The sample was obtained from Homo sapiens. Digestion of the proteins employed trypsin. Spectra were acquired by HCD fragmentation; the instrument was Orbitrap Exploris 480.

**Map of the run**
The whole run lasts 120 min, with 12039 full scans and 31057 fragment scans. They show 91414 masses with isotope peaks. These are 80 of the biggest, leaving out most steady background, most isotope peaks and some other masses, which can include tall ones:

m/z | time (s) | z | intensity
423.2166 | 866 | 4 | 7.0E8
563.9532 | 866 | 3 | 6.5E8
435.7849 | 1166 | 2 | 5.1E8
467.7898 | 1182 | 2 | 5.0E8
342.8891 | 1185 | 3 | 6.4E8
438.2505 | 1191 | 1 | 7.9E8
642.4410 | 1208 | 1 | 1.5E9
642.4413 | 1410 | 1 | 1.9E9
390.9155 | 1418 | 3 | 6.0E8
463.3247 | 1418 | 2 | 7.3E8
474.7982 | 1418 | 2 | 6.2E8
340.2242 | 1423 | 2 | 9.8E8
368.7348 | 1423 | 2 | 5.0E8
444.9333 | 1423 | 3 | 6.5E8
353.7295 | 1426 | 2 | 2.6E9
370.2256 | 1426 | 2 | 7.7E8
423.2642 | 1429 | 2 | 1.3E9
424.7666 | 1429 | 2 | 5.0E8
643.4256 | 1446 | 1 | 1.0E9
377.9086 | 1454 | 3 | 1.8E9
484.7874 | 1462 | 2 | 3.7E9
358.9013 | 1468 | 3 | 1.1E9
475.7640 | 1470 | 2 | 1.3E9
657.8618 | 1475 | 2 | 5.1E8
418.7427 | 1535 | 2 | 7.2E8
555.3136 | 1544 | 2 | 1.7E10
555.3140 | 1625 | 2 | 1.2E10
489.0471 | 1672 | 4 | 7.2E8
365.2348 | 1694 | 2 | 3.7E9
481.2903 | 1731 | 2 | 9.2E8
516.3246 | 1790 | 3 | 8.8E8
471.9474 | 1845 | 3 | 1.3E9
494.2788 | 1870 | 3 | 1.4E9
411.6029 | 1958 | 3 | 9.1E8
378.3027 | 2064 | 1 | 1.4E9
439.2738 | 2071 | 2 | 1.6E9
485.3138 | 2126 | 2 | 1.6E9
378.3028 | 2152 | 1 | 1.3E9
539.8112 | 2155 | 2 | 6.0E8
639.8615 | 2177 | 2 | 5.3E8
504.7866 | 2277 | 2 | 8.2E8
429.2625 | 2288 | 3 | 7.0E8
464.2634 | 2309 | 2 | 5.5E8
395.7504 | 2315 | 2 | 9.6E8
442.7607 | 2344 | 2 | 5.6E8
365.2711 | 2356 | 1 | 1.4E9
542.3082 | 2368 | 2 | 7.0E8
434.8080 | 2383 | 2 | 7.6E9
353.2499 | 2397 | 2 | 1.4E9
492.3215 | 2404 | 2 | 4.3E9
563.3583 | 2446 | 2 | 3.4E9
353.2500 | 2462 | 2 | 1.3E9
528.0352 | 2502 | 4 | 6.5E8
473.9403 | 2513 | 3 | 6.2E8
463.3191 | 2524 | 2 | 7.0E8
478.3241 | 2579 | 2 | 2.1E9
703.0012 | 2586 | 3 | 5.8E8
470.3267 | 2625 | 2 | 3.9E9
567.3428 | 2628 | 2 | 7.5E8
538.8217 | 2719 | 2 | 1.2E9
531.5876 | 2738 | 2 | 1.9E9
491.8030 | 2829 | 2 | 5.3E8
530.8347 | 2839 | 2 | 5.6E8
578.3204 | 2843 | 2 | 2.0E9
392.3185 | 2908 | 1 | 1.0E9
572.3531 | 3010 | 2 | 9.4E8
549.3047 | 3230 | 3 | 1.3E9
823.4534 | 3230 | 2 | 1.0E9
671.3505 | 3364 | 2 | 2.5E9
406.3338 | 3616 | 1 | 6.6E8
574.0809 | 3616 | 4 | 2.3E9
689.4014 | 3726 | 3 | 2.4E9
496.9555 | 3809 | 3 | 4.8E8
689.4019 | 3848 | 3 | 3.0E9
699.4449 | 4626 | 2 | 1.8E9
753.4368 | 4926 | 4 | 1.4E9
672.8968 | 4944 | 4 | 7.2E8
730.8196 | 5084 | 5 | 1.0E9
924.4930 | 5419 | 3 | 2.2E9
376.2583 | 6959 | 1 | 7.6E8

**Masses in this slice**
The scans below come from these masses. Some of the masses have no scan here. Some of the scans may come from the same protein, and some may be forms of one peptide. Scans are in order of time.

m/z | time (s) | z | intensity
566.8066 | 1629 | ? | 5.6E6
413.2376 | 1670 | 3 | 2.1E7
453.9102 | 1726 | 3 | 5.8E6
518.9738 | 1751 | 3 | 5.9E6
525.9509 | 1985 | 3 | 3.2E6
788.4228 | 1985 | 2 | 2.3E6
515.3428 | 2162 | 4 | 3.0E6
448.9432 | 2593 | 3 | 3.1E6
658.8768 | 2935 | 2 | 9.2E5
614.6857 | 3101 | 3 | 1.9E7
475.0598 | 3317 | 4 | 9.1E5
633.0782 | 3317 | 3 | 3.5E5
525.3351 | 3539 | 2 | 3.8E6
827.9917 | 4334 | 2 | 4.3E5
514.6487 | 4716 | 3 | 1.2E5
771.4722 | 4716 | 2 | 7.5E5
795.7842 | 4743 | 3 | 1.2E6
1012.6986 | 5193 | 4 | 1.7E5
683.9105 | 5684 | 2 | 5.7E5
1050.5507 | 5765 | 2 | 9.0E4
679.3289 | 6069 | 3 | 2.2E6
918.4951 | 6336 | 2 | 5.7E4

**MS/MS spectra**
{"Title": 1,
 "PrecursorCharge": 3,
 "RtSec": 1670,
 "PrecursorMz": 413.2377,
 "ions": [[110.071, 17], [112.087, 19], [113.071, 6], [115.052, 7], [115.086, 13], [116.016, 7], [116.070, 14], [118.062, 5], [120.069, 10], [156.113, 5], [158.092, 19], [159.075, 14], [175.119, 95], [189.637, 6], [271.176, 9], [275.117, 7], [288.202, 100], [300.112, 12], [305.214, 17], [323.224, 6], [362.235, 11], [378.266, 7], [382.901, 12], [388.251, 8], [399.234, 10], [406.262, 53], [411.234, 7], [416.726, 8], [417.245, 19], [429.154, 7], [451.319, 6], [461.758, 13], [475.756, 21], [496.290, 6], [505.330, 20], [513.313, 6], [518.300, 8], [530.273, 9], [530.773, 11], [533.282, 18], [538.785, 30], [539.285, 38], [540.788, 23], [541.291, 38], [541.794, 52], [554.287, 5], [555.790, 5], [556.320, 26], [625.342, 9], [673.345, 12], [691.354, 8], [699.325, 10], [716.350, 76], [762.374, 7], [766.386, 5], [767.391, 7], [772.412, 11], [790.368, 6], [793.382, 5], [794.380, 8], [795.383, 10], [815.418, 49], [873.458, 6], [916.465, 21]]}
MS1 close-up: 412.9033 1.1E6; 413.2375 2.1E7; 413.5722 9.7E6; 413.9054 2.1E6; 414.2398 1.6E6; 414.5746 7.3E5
Peaks accounted for:
175.119	y1
288.202	y2
417.245	y3
416.726	y6++
406.262	b1
505.330	b2
411.234	b4++
475.756	b5++
158.092	y1-NH3
271.176	y2-NH3
399.234	y3-H2O
556.320	y4-NH3
716.350	y5-NH3
815.418	y6-NH3
378.266	a1
112.087	Imm-R-NH3
305.214	cleaved tag
Potential peptides:
#1 (tmtpro)-TVC(cam)REIR, probability 0.85

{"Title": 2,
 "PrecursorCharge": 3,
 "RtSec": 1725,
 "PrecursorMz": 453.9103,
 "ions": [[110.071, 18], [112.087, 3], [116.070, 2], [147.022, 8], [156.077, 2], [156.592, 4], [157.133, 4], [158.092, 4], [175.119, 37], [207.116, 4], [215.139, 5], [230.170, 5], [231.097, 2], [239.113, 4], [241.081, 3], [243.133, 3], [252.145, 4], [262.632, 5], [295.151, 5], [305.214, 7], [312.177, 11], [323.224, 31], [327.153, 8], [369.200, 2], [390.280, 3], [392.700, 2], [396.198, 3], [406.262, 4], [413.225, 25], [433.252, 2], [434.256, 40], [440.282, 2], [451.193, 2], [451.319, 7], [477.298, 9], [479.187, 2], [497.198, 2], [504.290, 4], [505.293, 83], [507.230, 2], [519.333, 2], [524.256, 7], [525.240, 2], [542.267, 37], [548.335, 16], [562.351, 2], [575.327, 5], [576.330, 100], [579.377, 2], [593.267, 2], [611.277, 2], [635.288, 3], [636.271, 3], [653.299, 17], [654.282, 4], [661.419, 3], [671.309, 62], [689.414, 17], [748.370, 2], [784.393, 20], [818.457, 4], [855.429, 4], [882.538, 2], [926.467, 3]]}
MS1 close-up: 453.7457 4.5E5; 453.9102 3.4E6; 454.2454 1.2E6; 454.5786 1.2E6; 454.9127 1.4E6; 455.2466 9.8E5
Peaks accounted for:
175.119	y1
312.177	y2
156.592	y2++
413.225	y3
207.116	y3++
542.267	y4
671.309	y5
784.393	y6
392.700	y6++
855.429	y7
926.467	y8
434.256	b1
505.293	b2
576.330	b3
689.414	b4
818.457	b5
158.092	y1-NH3
295.151	y2-NH3
396.198	y3-NH3
524.256	y4-H2O
525.240	y4-NH3
262.632	y4-H2O++
653.299	y5-H2O
654.282	y5-NH3
327.153	y5-H2O++
406.262	a1
477.298	a2
548.335	a3
661.419	a4
215.139	int. LE-CO
231.097	int. ET
239.113	int. TH
243.133	int. LE
497.198	int. EETH
110.071	Imm-H
112.087	Imm-R-NH3
305.214	cleaved tag
Potential peptides:
#1 (tmtpro)-EAALEETHR, probability 0.99

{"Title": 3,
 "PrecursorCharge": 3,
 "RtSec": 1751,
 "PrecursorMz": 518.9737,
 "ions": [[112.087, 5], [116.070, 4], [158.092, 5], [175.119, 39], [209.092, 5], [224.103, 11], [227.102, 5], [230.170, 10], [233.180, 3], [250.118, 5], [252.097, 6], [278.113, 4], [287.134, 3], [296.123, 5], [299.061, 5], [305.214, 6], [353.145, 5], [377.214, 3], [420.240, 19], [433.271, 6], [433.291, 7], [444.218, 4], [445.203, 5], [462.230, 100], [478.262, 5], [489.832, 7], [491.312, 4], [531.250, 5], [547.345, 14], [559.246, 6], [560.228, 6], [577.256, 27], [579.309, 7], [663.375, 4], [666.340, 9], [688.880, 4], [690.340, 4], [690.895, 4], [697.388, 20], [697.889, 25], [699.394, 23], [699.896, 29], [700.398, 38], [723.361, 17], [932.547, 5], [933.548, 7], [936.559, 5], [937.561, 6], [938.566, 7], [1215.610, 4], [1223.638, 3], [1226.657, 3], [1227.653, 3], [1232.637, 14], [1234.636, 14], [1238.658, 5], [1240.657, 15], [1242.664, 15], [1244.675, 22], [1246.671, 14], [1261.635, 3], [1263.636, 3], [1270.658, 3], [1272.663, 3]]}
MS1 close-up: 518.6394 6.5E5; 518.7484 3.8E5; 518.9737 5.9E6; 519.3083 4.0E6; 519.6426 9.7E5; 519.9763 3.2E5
Peaks accounted for:
175.119	y1
462.230	y4
577.256	y5
690.340	y6
433.271	b1
433.291	b2++
489.832	b3++
547.345	b4++
690.895	b7++
158.092	y1-NH3
287.134	y2-NH3
444.218	y4-H2O
445.203	y4-NH3
559.246	y5-H2O
560.228	y5-NH3
112.087	Imm-R-NH3
305.214	cleaved tag
Potential peptides:
#1 (tmtpro)-QK(tmtpro)IDGTER, probability 0.99

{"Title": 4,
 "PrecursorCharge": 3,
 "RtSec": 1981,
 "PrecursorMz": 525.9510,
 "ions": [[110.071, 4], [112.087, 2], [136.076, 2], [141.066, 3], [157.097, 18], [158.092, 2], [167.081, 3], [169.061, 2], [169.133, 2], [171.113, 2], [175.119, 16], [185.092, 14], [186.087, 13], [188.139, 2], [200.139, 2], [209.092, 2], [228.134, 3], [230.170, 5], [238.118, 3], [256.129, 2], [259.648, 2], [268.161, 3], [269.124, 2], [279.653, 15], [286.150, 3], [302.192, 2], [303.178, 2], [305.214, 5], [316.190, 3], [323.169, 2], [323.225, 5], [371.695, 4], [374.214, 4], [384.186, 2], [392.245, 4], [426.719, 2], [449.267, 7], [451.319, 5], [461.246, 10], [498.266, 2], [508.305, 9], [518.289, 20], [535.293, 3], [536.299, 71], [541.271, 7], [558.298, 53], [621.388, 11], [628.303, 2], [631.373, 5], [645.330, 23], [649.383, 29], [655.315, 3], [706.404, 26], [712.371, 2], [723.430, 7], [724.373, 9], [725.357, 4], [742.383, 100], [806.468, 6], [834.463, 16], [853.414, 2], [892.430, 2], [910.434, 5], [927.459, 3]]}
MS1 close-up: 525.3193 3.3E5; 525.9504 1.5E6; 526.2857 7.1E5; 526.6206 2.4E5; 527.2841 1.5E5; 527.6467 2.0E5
Peaks accounted for:
175.119	y1
303.178	y2
374.214	y3
461.246	y4
558.298	y5
279.653	y5++
645.330	y6
323.169	y6++
742.383	y7
371.695	y7++
927.459	y9
392.245	b1
449.267	b2
536.299	b3
649.383	b4
706.404	b5
834.463	b6
158.092	y1-NH3
286.150	y2-NH3
541.271	y5-NH3
628.303	y6-NH3
724.373	y7-H2O
725.357	y7-NH3
853.414	y8-NH3
426.719	y8-H2O++
910.434	y9-NH3
518.289	b3-H2O
631.373	b4-H2O
508.305	a3
621.388	a4
806.468	a6
157.097	int. PS-CO
167.081	int. PS-H2O
171.113	int. LG
185.092	int. PS
186.087	int. GQ
238.118	int. PSA-H2O
256.129	int. PSA
384.186	int. PSAQ
112.087	Imm-R-NH3
305.214	cleaved tag
Potential peptides:
#1 (tmtpro)-SGSLGQPSPSAQR, probability 0.99

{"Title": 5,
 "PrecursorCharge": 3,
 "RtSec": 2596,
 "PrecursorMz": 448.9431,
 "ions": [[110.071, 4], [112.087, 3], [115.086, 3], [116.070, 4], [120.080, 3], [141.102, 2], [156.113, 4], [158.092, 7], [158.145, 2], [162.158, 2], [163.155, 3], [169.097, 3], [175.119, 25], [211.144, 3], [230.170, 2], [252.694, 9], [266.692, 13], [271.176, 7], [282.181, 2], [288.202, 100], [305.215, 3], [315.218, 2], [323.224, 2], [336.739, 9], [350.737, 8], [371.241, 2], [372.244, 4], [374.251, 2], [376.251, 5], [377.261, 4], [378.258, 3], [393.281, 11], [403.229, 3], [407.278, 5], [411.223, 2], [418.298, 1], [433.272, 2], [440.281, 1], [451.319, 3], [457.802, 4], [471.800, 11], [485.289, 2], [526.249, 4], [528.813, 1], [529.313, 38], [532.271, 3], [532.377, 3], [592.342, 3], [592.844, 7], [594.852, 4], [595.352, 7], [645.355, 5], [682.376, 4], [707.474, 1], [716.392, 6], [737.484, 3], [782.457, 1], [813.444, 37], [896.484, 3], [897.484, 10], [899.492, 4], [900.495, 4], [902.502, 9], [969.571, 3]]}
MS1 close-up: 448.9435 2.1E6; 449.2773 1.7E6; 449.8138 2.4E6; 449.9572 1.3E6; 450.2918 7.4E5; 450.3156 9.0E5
Peaks accounted for:
175.119	y1
288.202	y2
403.229	y3
532.271	y4
645.355	y5
350.737	b4++
407.278	b5++
471.800	b6++
529.313	b7++
158.092	y1-NH3
271.176	y2-NH3
112.087	Imm-R-NH3
305.215	cleaved tag
Potential peptides:
#1 AK(tmtpro)PVLEDLR, probability 0.95

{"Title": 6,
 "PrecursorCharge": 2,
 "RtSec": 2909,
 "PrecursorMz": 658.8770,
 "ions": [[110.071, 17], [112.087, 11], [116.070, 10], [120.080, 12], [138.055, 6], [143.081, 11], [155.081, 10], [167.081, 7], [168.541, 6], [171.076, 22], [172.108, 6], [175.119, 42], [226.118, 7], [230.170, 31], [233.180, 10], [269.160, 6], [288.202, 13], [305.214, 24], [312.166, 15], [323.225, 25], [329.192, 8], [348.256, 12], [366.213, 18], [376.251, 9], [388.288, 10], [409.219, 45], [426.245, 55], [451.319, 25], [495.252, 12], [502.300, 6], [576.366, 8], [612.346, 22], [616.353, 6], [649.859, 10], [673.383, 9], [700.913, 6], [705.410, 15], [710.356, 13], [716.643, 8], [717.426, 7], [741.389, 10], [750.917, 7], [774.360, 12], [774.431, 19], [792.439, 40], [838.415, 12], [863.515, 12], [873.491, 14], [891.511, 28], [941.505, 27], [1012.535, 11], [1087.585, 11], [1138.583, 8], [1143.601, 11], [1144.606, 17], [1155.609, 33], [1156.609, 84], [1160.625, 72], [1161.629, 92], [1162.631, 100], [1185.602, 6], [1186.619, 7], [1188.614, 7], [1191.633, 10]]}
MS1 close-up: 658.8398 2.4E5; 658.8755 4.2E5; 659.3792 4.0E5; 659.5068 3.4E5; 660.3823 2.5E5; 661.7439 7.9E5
Peaks accounted for:
175.119	y1
329.192	y3
426.245	y4
612.346	y6
741.389	y7
941.505	y9
376.251	b1
576.366	b3
705.410	b4
792.439	b5
891.511	b6
312.166	y3-NH3
409.219	y4-NH3
774.431	b5-H2O
873.491	b6-H2O
348.256	a1
863.515	a6
112.087	Imm-R-NH3
305.214	cleaved tag
Potential peptides:
#1 (tmtpro)-ASLESVPPGR, probability 0.99

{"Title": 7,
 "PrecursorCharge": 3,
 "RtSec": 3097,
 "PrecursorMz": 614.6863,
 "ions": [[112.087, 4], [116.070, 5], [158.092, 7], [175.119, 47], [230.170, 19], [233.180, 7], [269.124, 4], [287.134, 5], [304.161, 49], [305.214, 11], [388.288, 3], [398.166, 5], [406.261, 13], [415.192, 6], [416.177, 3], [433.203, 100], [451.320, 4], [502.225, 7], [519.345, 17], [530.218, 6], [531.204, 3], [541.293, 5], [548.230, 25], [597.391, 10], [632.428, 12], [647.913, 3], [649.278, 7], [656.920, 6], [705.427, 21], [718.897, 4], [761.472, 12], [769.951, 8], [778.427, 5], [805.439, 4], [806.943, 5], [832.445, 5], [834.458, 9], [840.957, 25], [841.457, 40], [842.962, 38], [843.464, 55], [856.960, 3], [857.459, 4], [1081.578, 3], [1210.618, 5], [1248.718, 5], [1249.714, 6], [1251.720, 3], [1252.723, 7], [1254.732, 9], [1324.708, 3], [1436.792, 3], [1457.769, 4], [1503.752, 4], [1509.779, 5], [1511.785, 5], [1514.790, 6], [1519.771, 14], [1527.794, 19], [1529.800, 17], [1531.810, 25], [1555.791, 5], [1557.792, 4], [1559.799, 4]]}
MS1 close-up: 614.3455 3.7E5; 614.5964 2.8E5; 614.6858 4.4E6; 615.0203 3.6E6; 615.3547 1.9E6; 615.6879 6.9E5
Peaks accounted for:
175.119	y1
304.161	y2
433.203	y3
548.230	y4
649.278	y5
1081.578	y6
541.293	y6++
1210.618	y7
1436.792	y9
718.897	y9++
406.261	b1
519.345	b2
632.428	b3
761.472	b4
597.391	b5++
647.913	b6++
705.427	b7++
769.951	b8++
158.092	y1-NH3
287.134	y2-NH3
415.192	y3-H2O
416.177	y3-NH3
530.218	y4-H2O
531.204	y4-NH3
778.427	int. EK(tmtpro)TN(deam)
112.087	Imm-R-NH3
305.214	cleaved tag
Potential peptides:
#1 (tmtpro)-TLIEK(tmtpro)TN(deam)EER, probability 0.99

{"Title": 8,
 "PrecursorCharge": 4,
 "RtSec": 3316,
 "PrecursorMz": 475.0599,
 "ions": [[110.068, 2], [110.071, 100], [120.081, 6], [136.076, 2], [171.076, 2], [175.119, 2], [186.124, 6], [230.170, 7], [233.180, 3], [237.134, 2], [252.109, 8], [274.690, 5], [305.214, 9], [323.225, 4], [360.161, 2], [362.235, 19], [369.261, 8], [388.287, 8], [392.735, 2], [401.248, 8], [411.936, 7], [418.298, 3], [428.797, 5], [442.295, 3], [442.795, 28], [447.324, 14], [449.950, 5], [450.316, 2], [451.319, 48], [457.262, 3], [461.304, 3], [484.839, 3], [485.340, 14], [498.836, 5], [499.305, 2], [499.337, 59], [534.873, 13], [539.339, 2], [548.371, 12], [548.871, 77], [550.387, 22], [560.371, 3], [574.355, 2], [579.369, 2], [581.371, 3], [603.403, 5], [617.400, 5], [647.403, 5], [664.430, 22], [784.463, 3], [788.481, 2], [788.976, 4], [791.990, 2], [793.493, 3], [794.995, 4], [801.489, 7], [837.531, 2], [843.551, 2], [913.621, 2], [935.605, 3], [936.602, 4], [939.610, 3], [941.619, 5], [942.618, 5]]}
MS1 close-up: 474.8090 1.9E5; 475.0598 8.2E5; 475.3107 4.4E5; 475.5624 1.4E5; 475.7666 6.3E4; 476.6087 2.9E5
Peaks accounted for:
451.319	y1
550.387	y2
664.430	y3
801.489	y4
401.248	y4++
369.261	b1++
442.795	b2++
499.337	b3++
548.871	b4++
617.400	b5++
411.936	b5+++
449.950	b6+++
647.403	y3-NH3
784.463	y4-NH3
392.735	y4-NH3++
237.134	int. VH
252.109	int. HN
110.071	Imm-H
120.081	Imm-F
305.214	cleaved tag
Potential peptides:
#1 (tmtpro)-K(tmtpro)FLVHNVK(tmtpro), probability 0.99

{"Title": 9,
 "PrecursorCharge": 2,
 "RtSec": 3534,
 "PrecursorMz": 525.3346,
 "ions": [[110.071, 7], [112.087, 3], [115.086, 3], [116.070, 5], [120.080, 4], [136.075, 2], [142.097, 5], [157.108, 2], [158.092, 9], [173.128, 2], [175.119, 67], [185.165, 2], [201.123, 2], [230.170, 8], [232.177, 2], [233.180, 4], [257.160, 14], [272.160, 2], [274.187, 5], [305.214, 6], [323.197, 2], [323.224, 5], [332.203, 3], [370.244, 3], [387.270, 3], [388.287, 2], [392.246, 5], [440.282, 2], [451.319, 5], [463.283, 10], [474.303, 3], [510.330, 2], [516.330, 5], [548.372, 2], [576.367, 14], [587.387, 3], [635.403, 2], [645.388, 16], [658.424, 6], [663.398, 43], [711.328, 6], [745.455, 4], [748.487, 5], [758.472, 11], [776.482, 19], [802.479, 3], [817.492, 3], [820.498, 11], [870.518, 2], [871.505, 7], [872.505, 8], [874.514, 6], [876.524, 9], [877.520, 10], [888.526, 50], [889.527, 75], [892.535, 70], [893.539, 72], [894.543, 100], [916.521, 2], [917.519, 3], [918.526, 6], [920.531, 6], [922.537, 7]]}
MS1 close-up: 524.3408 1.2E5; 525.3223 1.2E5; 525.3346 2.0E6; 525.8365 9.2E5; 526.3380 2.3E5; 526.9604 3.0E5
Peaks accounted for:
175.119	y1
274.187	y2
387.270	y3
474.303	y4
587.387	y5
658.424	y6
392.246	b1
463.283	b2
576.367	b3
663.398	b4
776.482	b5
157.108	y1-H2O
158.092	y1-NH3
257.160	y2-NH3
370.244	y3-NH3
645.388	b4-H2O
758.472	b5-H2O
548.372	a3
635.403	a4
748.487	a5
516.330	parent-H2O++
272.160	int. ALS
112.087	Imm-R-NH3
305.214	cleaved tag
Potential peptides:
#1 (tmtpro)-SALSIVR, probability 0.99

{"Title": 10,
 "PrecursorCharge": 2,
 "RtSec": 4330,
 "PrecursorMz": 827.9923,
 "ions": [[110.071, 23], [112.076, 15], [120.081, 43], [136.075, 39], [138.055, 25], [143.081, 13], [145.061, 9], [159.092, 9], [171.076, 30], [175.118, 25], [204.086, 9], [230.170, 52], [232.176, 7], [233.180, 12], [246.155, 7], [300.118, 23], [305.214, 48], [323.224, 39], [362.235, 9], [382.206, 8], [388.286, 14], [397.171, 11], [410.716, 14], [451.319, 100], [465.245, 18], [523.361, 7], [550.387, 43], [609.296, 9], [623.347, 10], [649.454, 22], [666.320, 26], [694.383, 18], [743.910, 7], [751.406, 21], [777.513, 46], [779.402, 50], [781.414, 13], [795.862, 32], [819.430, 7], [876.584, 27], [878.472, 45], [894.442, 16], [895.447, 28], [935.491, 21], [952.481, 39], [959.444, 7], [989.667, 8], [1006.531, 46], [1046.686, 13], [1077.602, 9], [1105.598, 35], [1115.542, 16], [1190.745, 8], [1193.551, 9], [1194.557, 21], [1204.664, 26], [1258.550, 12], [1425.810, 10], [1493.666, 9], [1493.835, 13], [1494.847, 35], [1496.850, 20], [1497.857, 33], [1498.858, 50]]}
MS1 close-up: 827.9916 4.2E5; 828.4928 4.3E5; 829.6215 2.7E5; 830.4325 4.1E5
Peaks accounted for:
451.319	y1
550.387	y2
649.454	y3
777.513	y5
876.584	y6
989.667	y7
1046.686	y8
1190.745	y10
465.245	b1
609.296	b3
666.320	b4
779.402	b5
878.472	b6
935.491	b7
1006.531	b8
1105.598	b9
1204.664	b10
751.406	a5
1077.602	a9
305.214	cleaved tag
Potential peptides:
#1 (tmtpro)-C(cam)GSGIVGAVVK(tmtpro), probability 0.99

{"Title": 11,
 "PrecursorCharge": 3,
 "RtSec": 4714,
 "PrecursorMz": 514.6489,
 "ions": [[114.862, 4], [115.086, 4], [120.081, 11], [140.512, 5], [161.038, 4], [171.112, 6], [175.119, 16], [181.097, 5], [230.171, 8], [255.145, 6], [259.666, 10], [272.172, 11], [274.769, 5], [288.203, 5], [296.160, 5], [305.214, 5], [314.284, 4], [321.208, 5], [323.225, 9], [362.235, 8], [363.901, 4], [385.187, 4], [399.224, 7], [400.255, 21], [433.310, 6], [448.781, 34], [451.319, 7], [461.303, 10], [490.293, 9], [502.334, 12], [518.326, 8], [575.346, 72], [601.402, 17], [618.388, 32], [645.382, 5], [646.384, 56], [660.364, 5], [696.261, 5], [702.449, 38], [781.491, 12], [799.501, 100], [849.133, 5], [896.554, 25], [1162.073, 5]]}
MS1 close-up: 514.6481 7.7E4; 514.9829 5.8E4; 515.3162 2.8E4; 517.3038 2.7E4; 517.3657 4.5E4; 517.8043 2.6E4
Peaks accounted for:
175.119	y1
288.203	y2
502.334	y4
601.402	y5
702.449	y6
799.501	y7
400.255	y7++
896.554	y8
448.781	y8++
362.235	b1
461.303	b2
518.326	b3
575.346	b4
646.384	b5
781.491	y7-H2O
433.310	a2
618.388	a5
296.160	int. PPT
399.224	int. PTVT
305.214	cleaved tag
Potential peptides:
#1 (tmtpro)-GVGGAPPTVTLLR, probability 0.99

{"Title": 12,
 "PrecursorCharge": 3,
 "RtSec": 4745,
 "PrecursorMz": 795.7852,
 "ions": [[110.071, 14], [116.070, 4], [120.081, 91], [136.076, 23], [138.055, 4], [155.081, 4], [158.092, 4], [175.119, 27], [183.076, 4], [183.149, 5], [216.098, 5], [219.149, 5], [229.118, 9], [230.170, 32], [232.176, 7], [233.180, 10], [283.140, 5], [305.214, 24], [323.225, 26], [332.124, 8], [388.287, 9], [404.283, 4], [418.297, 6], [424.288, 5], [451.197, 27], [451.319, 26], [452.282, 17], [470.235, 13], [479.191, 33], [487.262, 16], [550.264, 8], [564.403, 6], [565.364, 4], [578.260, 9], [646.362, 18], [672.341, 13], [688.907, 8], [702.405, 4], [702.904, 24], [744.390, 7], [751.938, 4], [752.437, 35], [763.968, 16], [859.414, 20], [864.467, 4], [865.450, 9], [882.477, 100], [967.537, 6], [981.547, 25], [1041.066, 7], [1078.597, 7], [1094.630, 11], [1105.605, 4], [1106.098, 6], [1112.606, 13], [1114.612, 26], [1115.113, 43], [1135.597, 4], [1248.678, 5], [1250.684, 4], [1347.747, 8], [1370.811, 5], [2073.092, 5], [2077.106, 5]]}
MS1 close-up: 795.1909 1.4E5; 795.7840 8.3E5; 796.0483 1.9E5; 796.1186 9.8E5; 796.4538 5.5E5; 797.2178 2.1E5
Peaks accounted for:
175.119	y1
487.262	y4
672.341	y6
882.477	y8
981.547	y9
1094.630	y10
763.968	y11++
967.537	y14++
452.282	b1
744.390	b3
859.414	b4
646.362	b5++
702.904	b6++
752.437	b7++
158.092	y1-NH3
470.235	y4-NH3
864.467	y8-H2O
865.450	y8-NH3
424.288	a1
216.098	int. SQ
283.140	int. GQP
120.081	Imm-F
136.076	Imm-Y
305.214	cleaved tag
Potential peptides:
#1 (tmtpro)-FYEDK(tmtpro)IVPIGQPSQR, probability 0.99

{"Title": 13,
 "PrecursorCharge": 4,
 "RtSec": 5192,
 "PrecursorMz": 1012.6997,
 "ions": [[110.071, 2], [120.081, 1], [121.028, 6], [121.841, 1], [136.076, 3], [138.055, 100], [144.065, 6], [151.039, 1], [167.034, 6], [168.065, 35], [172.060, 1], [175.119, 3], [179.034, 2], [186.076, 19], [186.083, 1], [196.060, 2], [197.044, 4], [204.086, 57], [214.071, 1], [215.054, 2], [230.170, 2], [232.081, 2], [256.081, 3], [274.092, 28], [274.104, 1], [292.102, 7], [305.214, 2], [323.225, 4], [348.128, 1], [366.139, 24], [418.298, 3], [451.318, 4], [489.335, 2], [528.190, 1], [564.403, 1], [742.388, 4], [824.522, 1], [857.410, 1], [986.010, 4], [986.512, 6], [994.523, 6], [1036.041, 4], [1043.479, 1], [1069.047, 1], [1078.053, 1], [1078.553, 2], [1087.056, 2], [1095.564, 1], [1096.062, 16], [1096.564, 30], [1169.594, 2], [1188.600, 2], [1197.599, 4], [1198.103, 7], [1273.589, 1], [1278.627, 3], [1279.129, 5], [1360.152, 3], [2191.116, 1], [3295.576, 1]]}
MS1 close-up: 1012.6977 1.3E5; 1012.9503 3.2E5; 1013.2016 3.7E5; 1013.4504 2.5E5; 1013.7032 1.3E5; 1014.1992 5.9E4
Peaks accounted for:
175.119	y1
742.388	y5
857.410	y6
1043.479	y8
418.298	b1
489.335	b2
138.055	HexNAc fragment oxonium
144.065	HexNAc fragment oxonium
168.065	HexNAc-2H2O oxonium
186.076	HexNAc-H2O oxonium
204.086	HexNAc oxonium
274.092	NeuAc-H2O oxonium
292.102	NeuAc oxonium
366.139	HexHexNAc oxonium
528.190	Hex2HexNAc oxonium
994.523	Y0++
1096.062	Y1++
1197.599	Y2++
1278.627	Y3++
2191.116	Y1
136.076	Imm-Y
305.214	cleaved tag
1096.564	Y1++ iso1
1198.103	Y2++ iso1
1279.129	Y3++ iso1
Potential peptides:
#1 (tmtpro)-LANLTQGEDQYYLR carrying about 2060 Da of N-glycan of unsettled composition, probability 0.90

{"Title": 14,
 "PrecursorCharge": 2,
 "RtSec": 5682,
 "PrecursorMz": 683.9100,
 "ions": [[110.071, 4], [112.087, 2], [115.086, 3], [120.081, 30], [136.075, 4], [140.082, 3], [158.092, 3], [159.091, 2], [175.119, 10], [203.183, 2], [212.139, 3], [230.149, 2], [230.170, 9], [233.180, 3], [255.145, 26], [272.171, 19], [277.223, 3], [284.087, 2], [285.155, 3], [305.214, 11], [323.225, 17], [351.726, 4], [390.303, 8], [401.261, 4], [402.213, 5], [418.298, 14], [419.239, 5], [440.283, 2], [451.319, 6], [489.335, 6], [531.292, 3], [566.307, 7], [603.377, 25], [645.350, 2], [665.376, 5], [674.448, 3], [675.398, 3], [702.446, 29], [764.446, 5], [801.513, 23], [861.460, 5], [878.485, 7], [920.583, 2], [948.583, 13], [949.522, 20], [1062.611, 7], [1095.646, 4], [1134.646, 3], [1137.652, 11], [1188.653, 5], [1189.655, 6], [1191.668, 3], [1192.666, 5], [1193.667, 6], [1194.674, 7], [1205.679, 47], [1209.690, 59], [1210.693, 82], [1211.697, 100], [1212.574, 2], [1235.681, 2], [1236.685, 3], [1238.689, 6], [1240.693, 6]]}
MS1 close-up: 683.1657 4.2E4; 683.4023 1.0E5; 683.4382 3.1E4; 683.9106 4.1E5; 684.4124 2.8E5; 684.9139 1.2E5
Peaks accounted for:
175.119	y1
272.171	y2
419.239	y3
566.307	y4
665.376	y5
764.446	y6
878.485	y7
949.522	y8
418.298	b1
489.335	b2
603.377	b3
702.446	b4
801.513	b5
948.583	b6
1095.646	b7
158.092	y1-NH3
255.145	y2-NH3
402.213	y3-NH3
861.460	y7-NH3
390.303	a1
674.448	a4
920.583	a6
675.398	parent-NH3++
285.155	int. ANV
112.087	Imm-R-NH3
120.081	Imm-F
305.214	cleaved tag
Potential peptides:
#1 (tmtpro)-LANVVFFPR, probability 0.99

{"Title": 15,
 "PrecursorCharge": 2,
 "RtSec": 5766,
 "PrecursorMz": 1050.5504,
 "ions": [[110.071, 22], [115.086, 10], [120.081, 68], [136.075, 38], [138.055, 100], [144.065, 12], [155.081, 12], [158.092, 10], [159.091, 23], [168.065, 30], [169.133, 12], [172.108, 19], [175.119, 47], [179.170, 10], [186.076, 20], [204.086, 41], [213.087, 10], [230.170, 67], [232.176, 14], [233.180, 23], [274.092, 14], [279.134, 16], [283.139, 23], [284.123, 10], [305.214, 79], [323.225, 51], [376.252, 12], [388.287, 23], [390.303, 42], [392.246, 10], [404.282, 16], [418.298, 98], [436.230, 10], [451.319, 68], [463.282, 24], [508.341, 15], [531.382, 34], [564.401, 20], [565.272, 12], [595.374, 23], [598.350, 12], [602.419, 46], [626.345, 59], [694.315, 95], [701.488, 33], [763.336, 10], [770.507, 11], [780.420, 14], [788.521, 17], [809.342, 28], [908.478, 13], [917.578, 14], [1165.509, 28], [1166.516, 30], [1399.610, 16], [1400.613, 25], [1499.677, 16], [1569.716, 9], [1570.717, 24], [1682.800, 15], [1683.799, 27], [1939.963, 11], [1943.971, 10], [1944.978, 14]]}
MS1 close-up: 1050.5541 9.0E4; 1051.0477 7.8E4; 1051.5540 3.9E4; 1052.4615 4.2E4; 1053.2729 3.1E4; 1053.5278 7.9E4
Peaks accounted for:
175.119	y1
436.230	y3
565.272	y4
694.315	y5
809.342	y6
1165.509	y10
1399.610	y12
1569.716	y14
1682.800	y15
418.298	b1
531.382	b2
602.419	b3
701.488	b4
788.521	b5
158.092	y1-NH3
770.507	b5-H2O
917.578	b6-H2O
390.303	a1
120.081	Imm-F
305.214	cleaved tag
1166.516	y10 iso1
1400.613	y12 iso1
1683.799	y15 iso1
Potential peptides:
#1 (tmtpro)-IIAVSFPSTAN(deam)EENFR, probability 0.99

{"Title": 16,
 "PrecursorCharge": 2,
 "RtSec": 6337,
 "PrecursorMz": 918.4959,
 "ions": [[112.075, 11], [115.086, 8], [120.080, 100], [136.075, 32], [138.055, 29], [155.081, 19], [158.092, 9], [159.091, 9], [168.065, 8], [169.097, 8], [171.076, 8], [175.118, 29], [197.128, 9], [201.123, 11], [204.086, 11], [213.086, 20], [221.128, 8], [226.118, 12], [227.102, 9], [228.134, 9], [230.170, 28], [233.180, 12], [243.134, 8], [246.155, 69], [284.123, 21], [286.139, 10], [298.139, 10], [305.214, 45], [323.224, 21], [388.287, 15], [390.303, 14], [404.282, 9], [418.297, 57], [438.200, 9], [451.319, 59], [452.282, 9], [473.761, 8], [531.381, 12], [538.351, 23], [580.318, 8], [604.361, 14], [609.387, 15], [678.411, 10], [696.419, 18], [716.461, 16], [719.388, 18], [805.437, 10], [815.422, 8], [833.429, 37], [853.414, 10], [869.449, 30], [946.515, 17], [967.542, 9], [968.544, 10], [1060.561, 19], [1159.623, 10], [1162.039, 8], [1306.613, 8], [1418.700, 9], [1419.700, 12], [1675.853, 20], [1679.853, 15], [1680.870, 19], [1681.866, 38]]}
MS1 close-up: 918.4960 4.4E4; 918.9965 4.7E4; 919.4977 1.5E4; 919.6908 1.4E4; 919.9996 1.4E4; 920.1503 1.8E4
Peaks accounted for:
175.118	y1
246.155	y2
869.449	y7
1418.700	y12
418.297	b1
531.381	b2
967.542	b6
158.092	y1-NH3
390.303	a1
120.080	Imm-F
305.214	cleaved tag
968.544	b6 iso1
1419.700	y12 iso1
Potential peptides:
#1 (tmtpro)-LLSSFDFFLTDAR, probability 0.90

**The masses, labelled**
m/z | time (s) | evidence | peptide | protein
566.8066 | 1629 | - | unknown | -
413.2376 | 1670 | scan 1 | (tmtpro)-TVC(cam)REIR | CLU
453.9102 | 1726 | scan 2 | (tmtpro)-EAALEETHR | DMD
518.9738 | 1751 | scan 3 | (tmtpro)-QK(tmtpro)IDGTER | LRP1 (or a close relative)
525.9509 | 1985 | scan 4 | (tmtpro)-SGSLGQPSPSAQR | TNS1
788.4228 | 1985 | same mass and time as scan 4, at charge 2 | (tmtpro)-SGSLGQPSPSAQR | TNS1
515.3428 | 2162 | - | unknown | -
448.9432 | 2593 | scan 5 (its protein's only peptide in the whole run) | AK(tmtpro)PVLEDLR | APOA1 of Bos taurus, a contaminant (rests on one peptide)
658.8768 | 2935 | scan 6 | (tmtpro)-ASLESVPPGR | TNS1
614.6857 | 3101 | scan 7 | (tmtpro)-TLIEK(tmtpro)TN(deam)EER | CLU
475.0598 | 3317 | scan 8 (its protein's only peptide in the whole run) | (tmtpro)-K(tmtpro)FLVHNVK(tmtpro) | RPL32 (rests on one peptide)
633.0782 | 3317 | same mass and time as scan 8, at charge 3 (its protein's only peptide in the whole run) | (tmtpro)-K(tmtpro)FLVHNVK(tmtpro) | RPL32 (rests on one peptide)
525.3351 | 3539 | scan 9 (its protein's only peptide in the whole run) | (tmtpro)-SALSIVR | DUSP3 (rests on one peptide)
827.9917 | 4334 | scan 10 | (tmtpro)-C(cam)GSGIVGAVVK(tmtpro) | PDLIM3
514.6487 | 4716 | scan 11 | (tmtpro)-GVGGAPPTVTLLR | LRP1
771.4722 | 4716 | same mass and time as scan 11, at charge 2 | (tmtpro)-GVGGAPPTVTLLR | LRP1
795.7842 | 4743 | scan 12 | (tmtpro)-FYEDK(tmtpro)IVPIGQPSQR | TNS1
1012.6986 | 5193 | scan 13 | (tmtpro)-LANLTQGEDQYYLR, glycosylated (about 2060 Da of glycan, composition uncertain) | CLU
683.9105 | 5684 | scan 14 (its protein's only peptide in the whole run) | (tmtpro)-LANVVFFPR | PDGFD (rests on one peptide)
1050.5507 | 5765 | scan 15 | (tmtpro)-IIAVSFPSTAN(deam)EENFR | TNS1
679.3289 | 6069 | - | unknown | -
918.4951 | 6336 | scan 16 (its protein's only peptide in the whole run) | (tmtpro)-LLSSFDFFLTDAR | RSL1D1 (rests on one peptide)

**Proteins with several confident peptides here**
- Scans 1, 7 and 13: 3 peptides of Clusterin (CLU, P10909). These scans cover residues 58-67, 283-289 and 372-385 of its 449 residues.
- Scans 3 and 11: 2 peptides of Prolow-density lipoprotein receptor-related protein 1 (LRP1, Q07954). These scans cover residues 586-593 and 771-783 of its 4544 residues. 1 of the peptides could also come from a close relative.
- Scans 4, 6, 12 and 15: 4 peptides of Tensin-1 (TNS1, Q9HBL0). These scans cover residues 147-162, 274-288, 907-916 and 1221-1233 of its 1839 residues.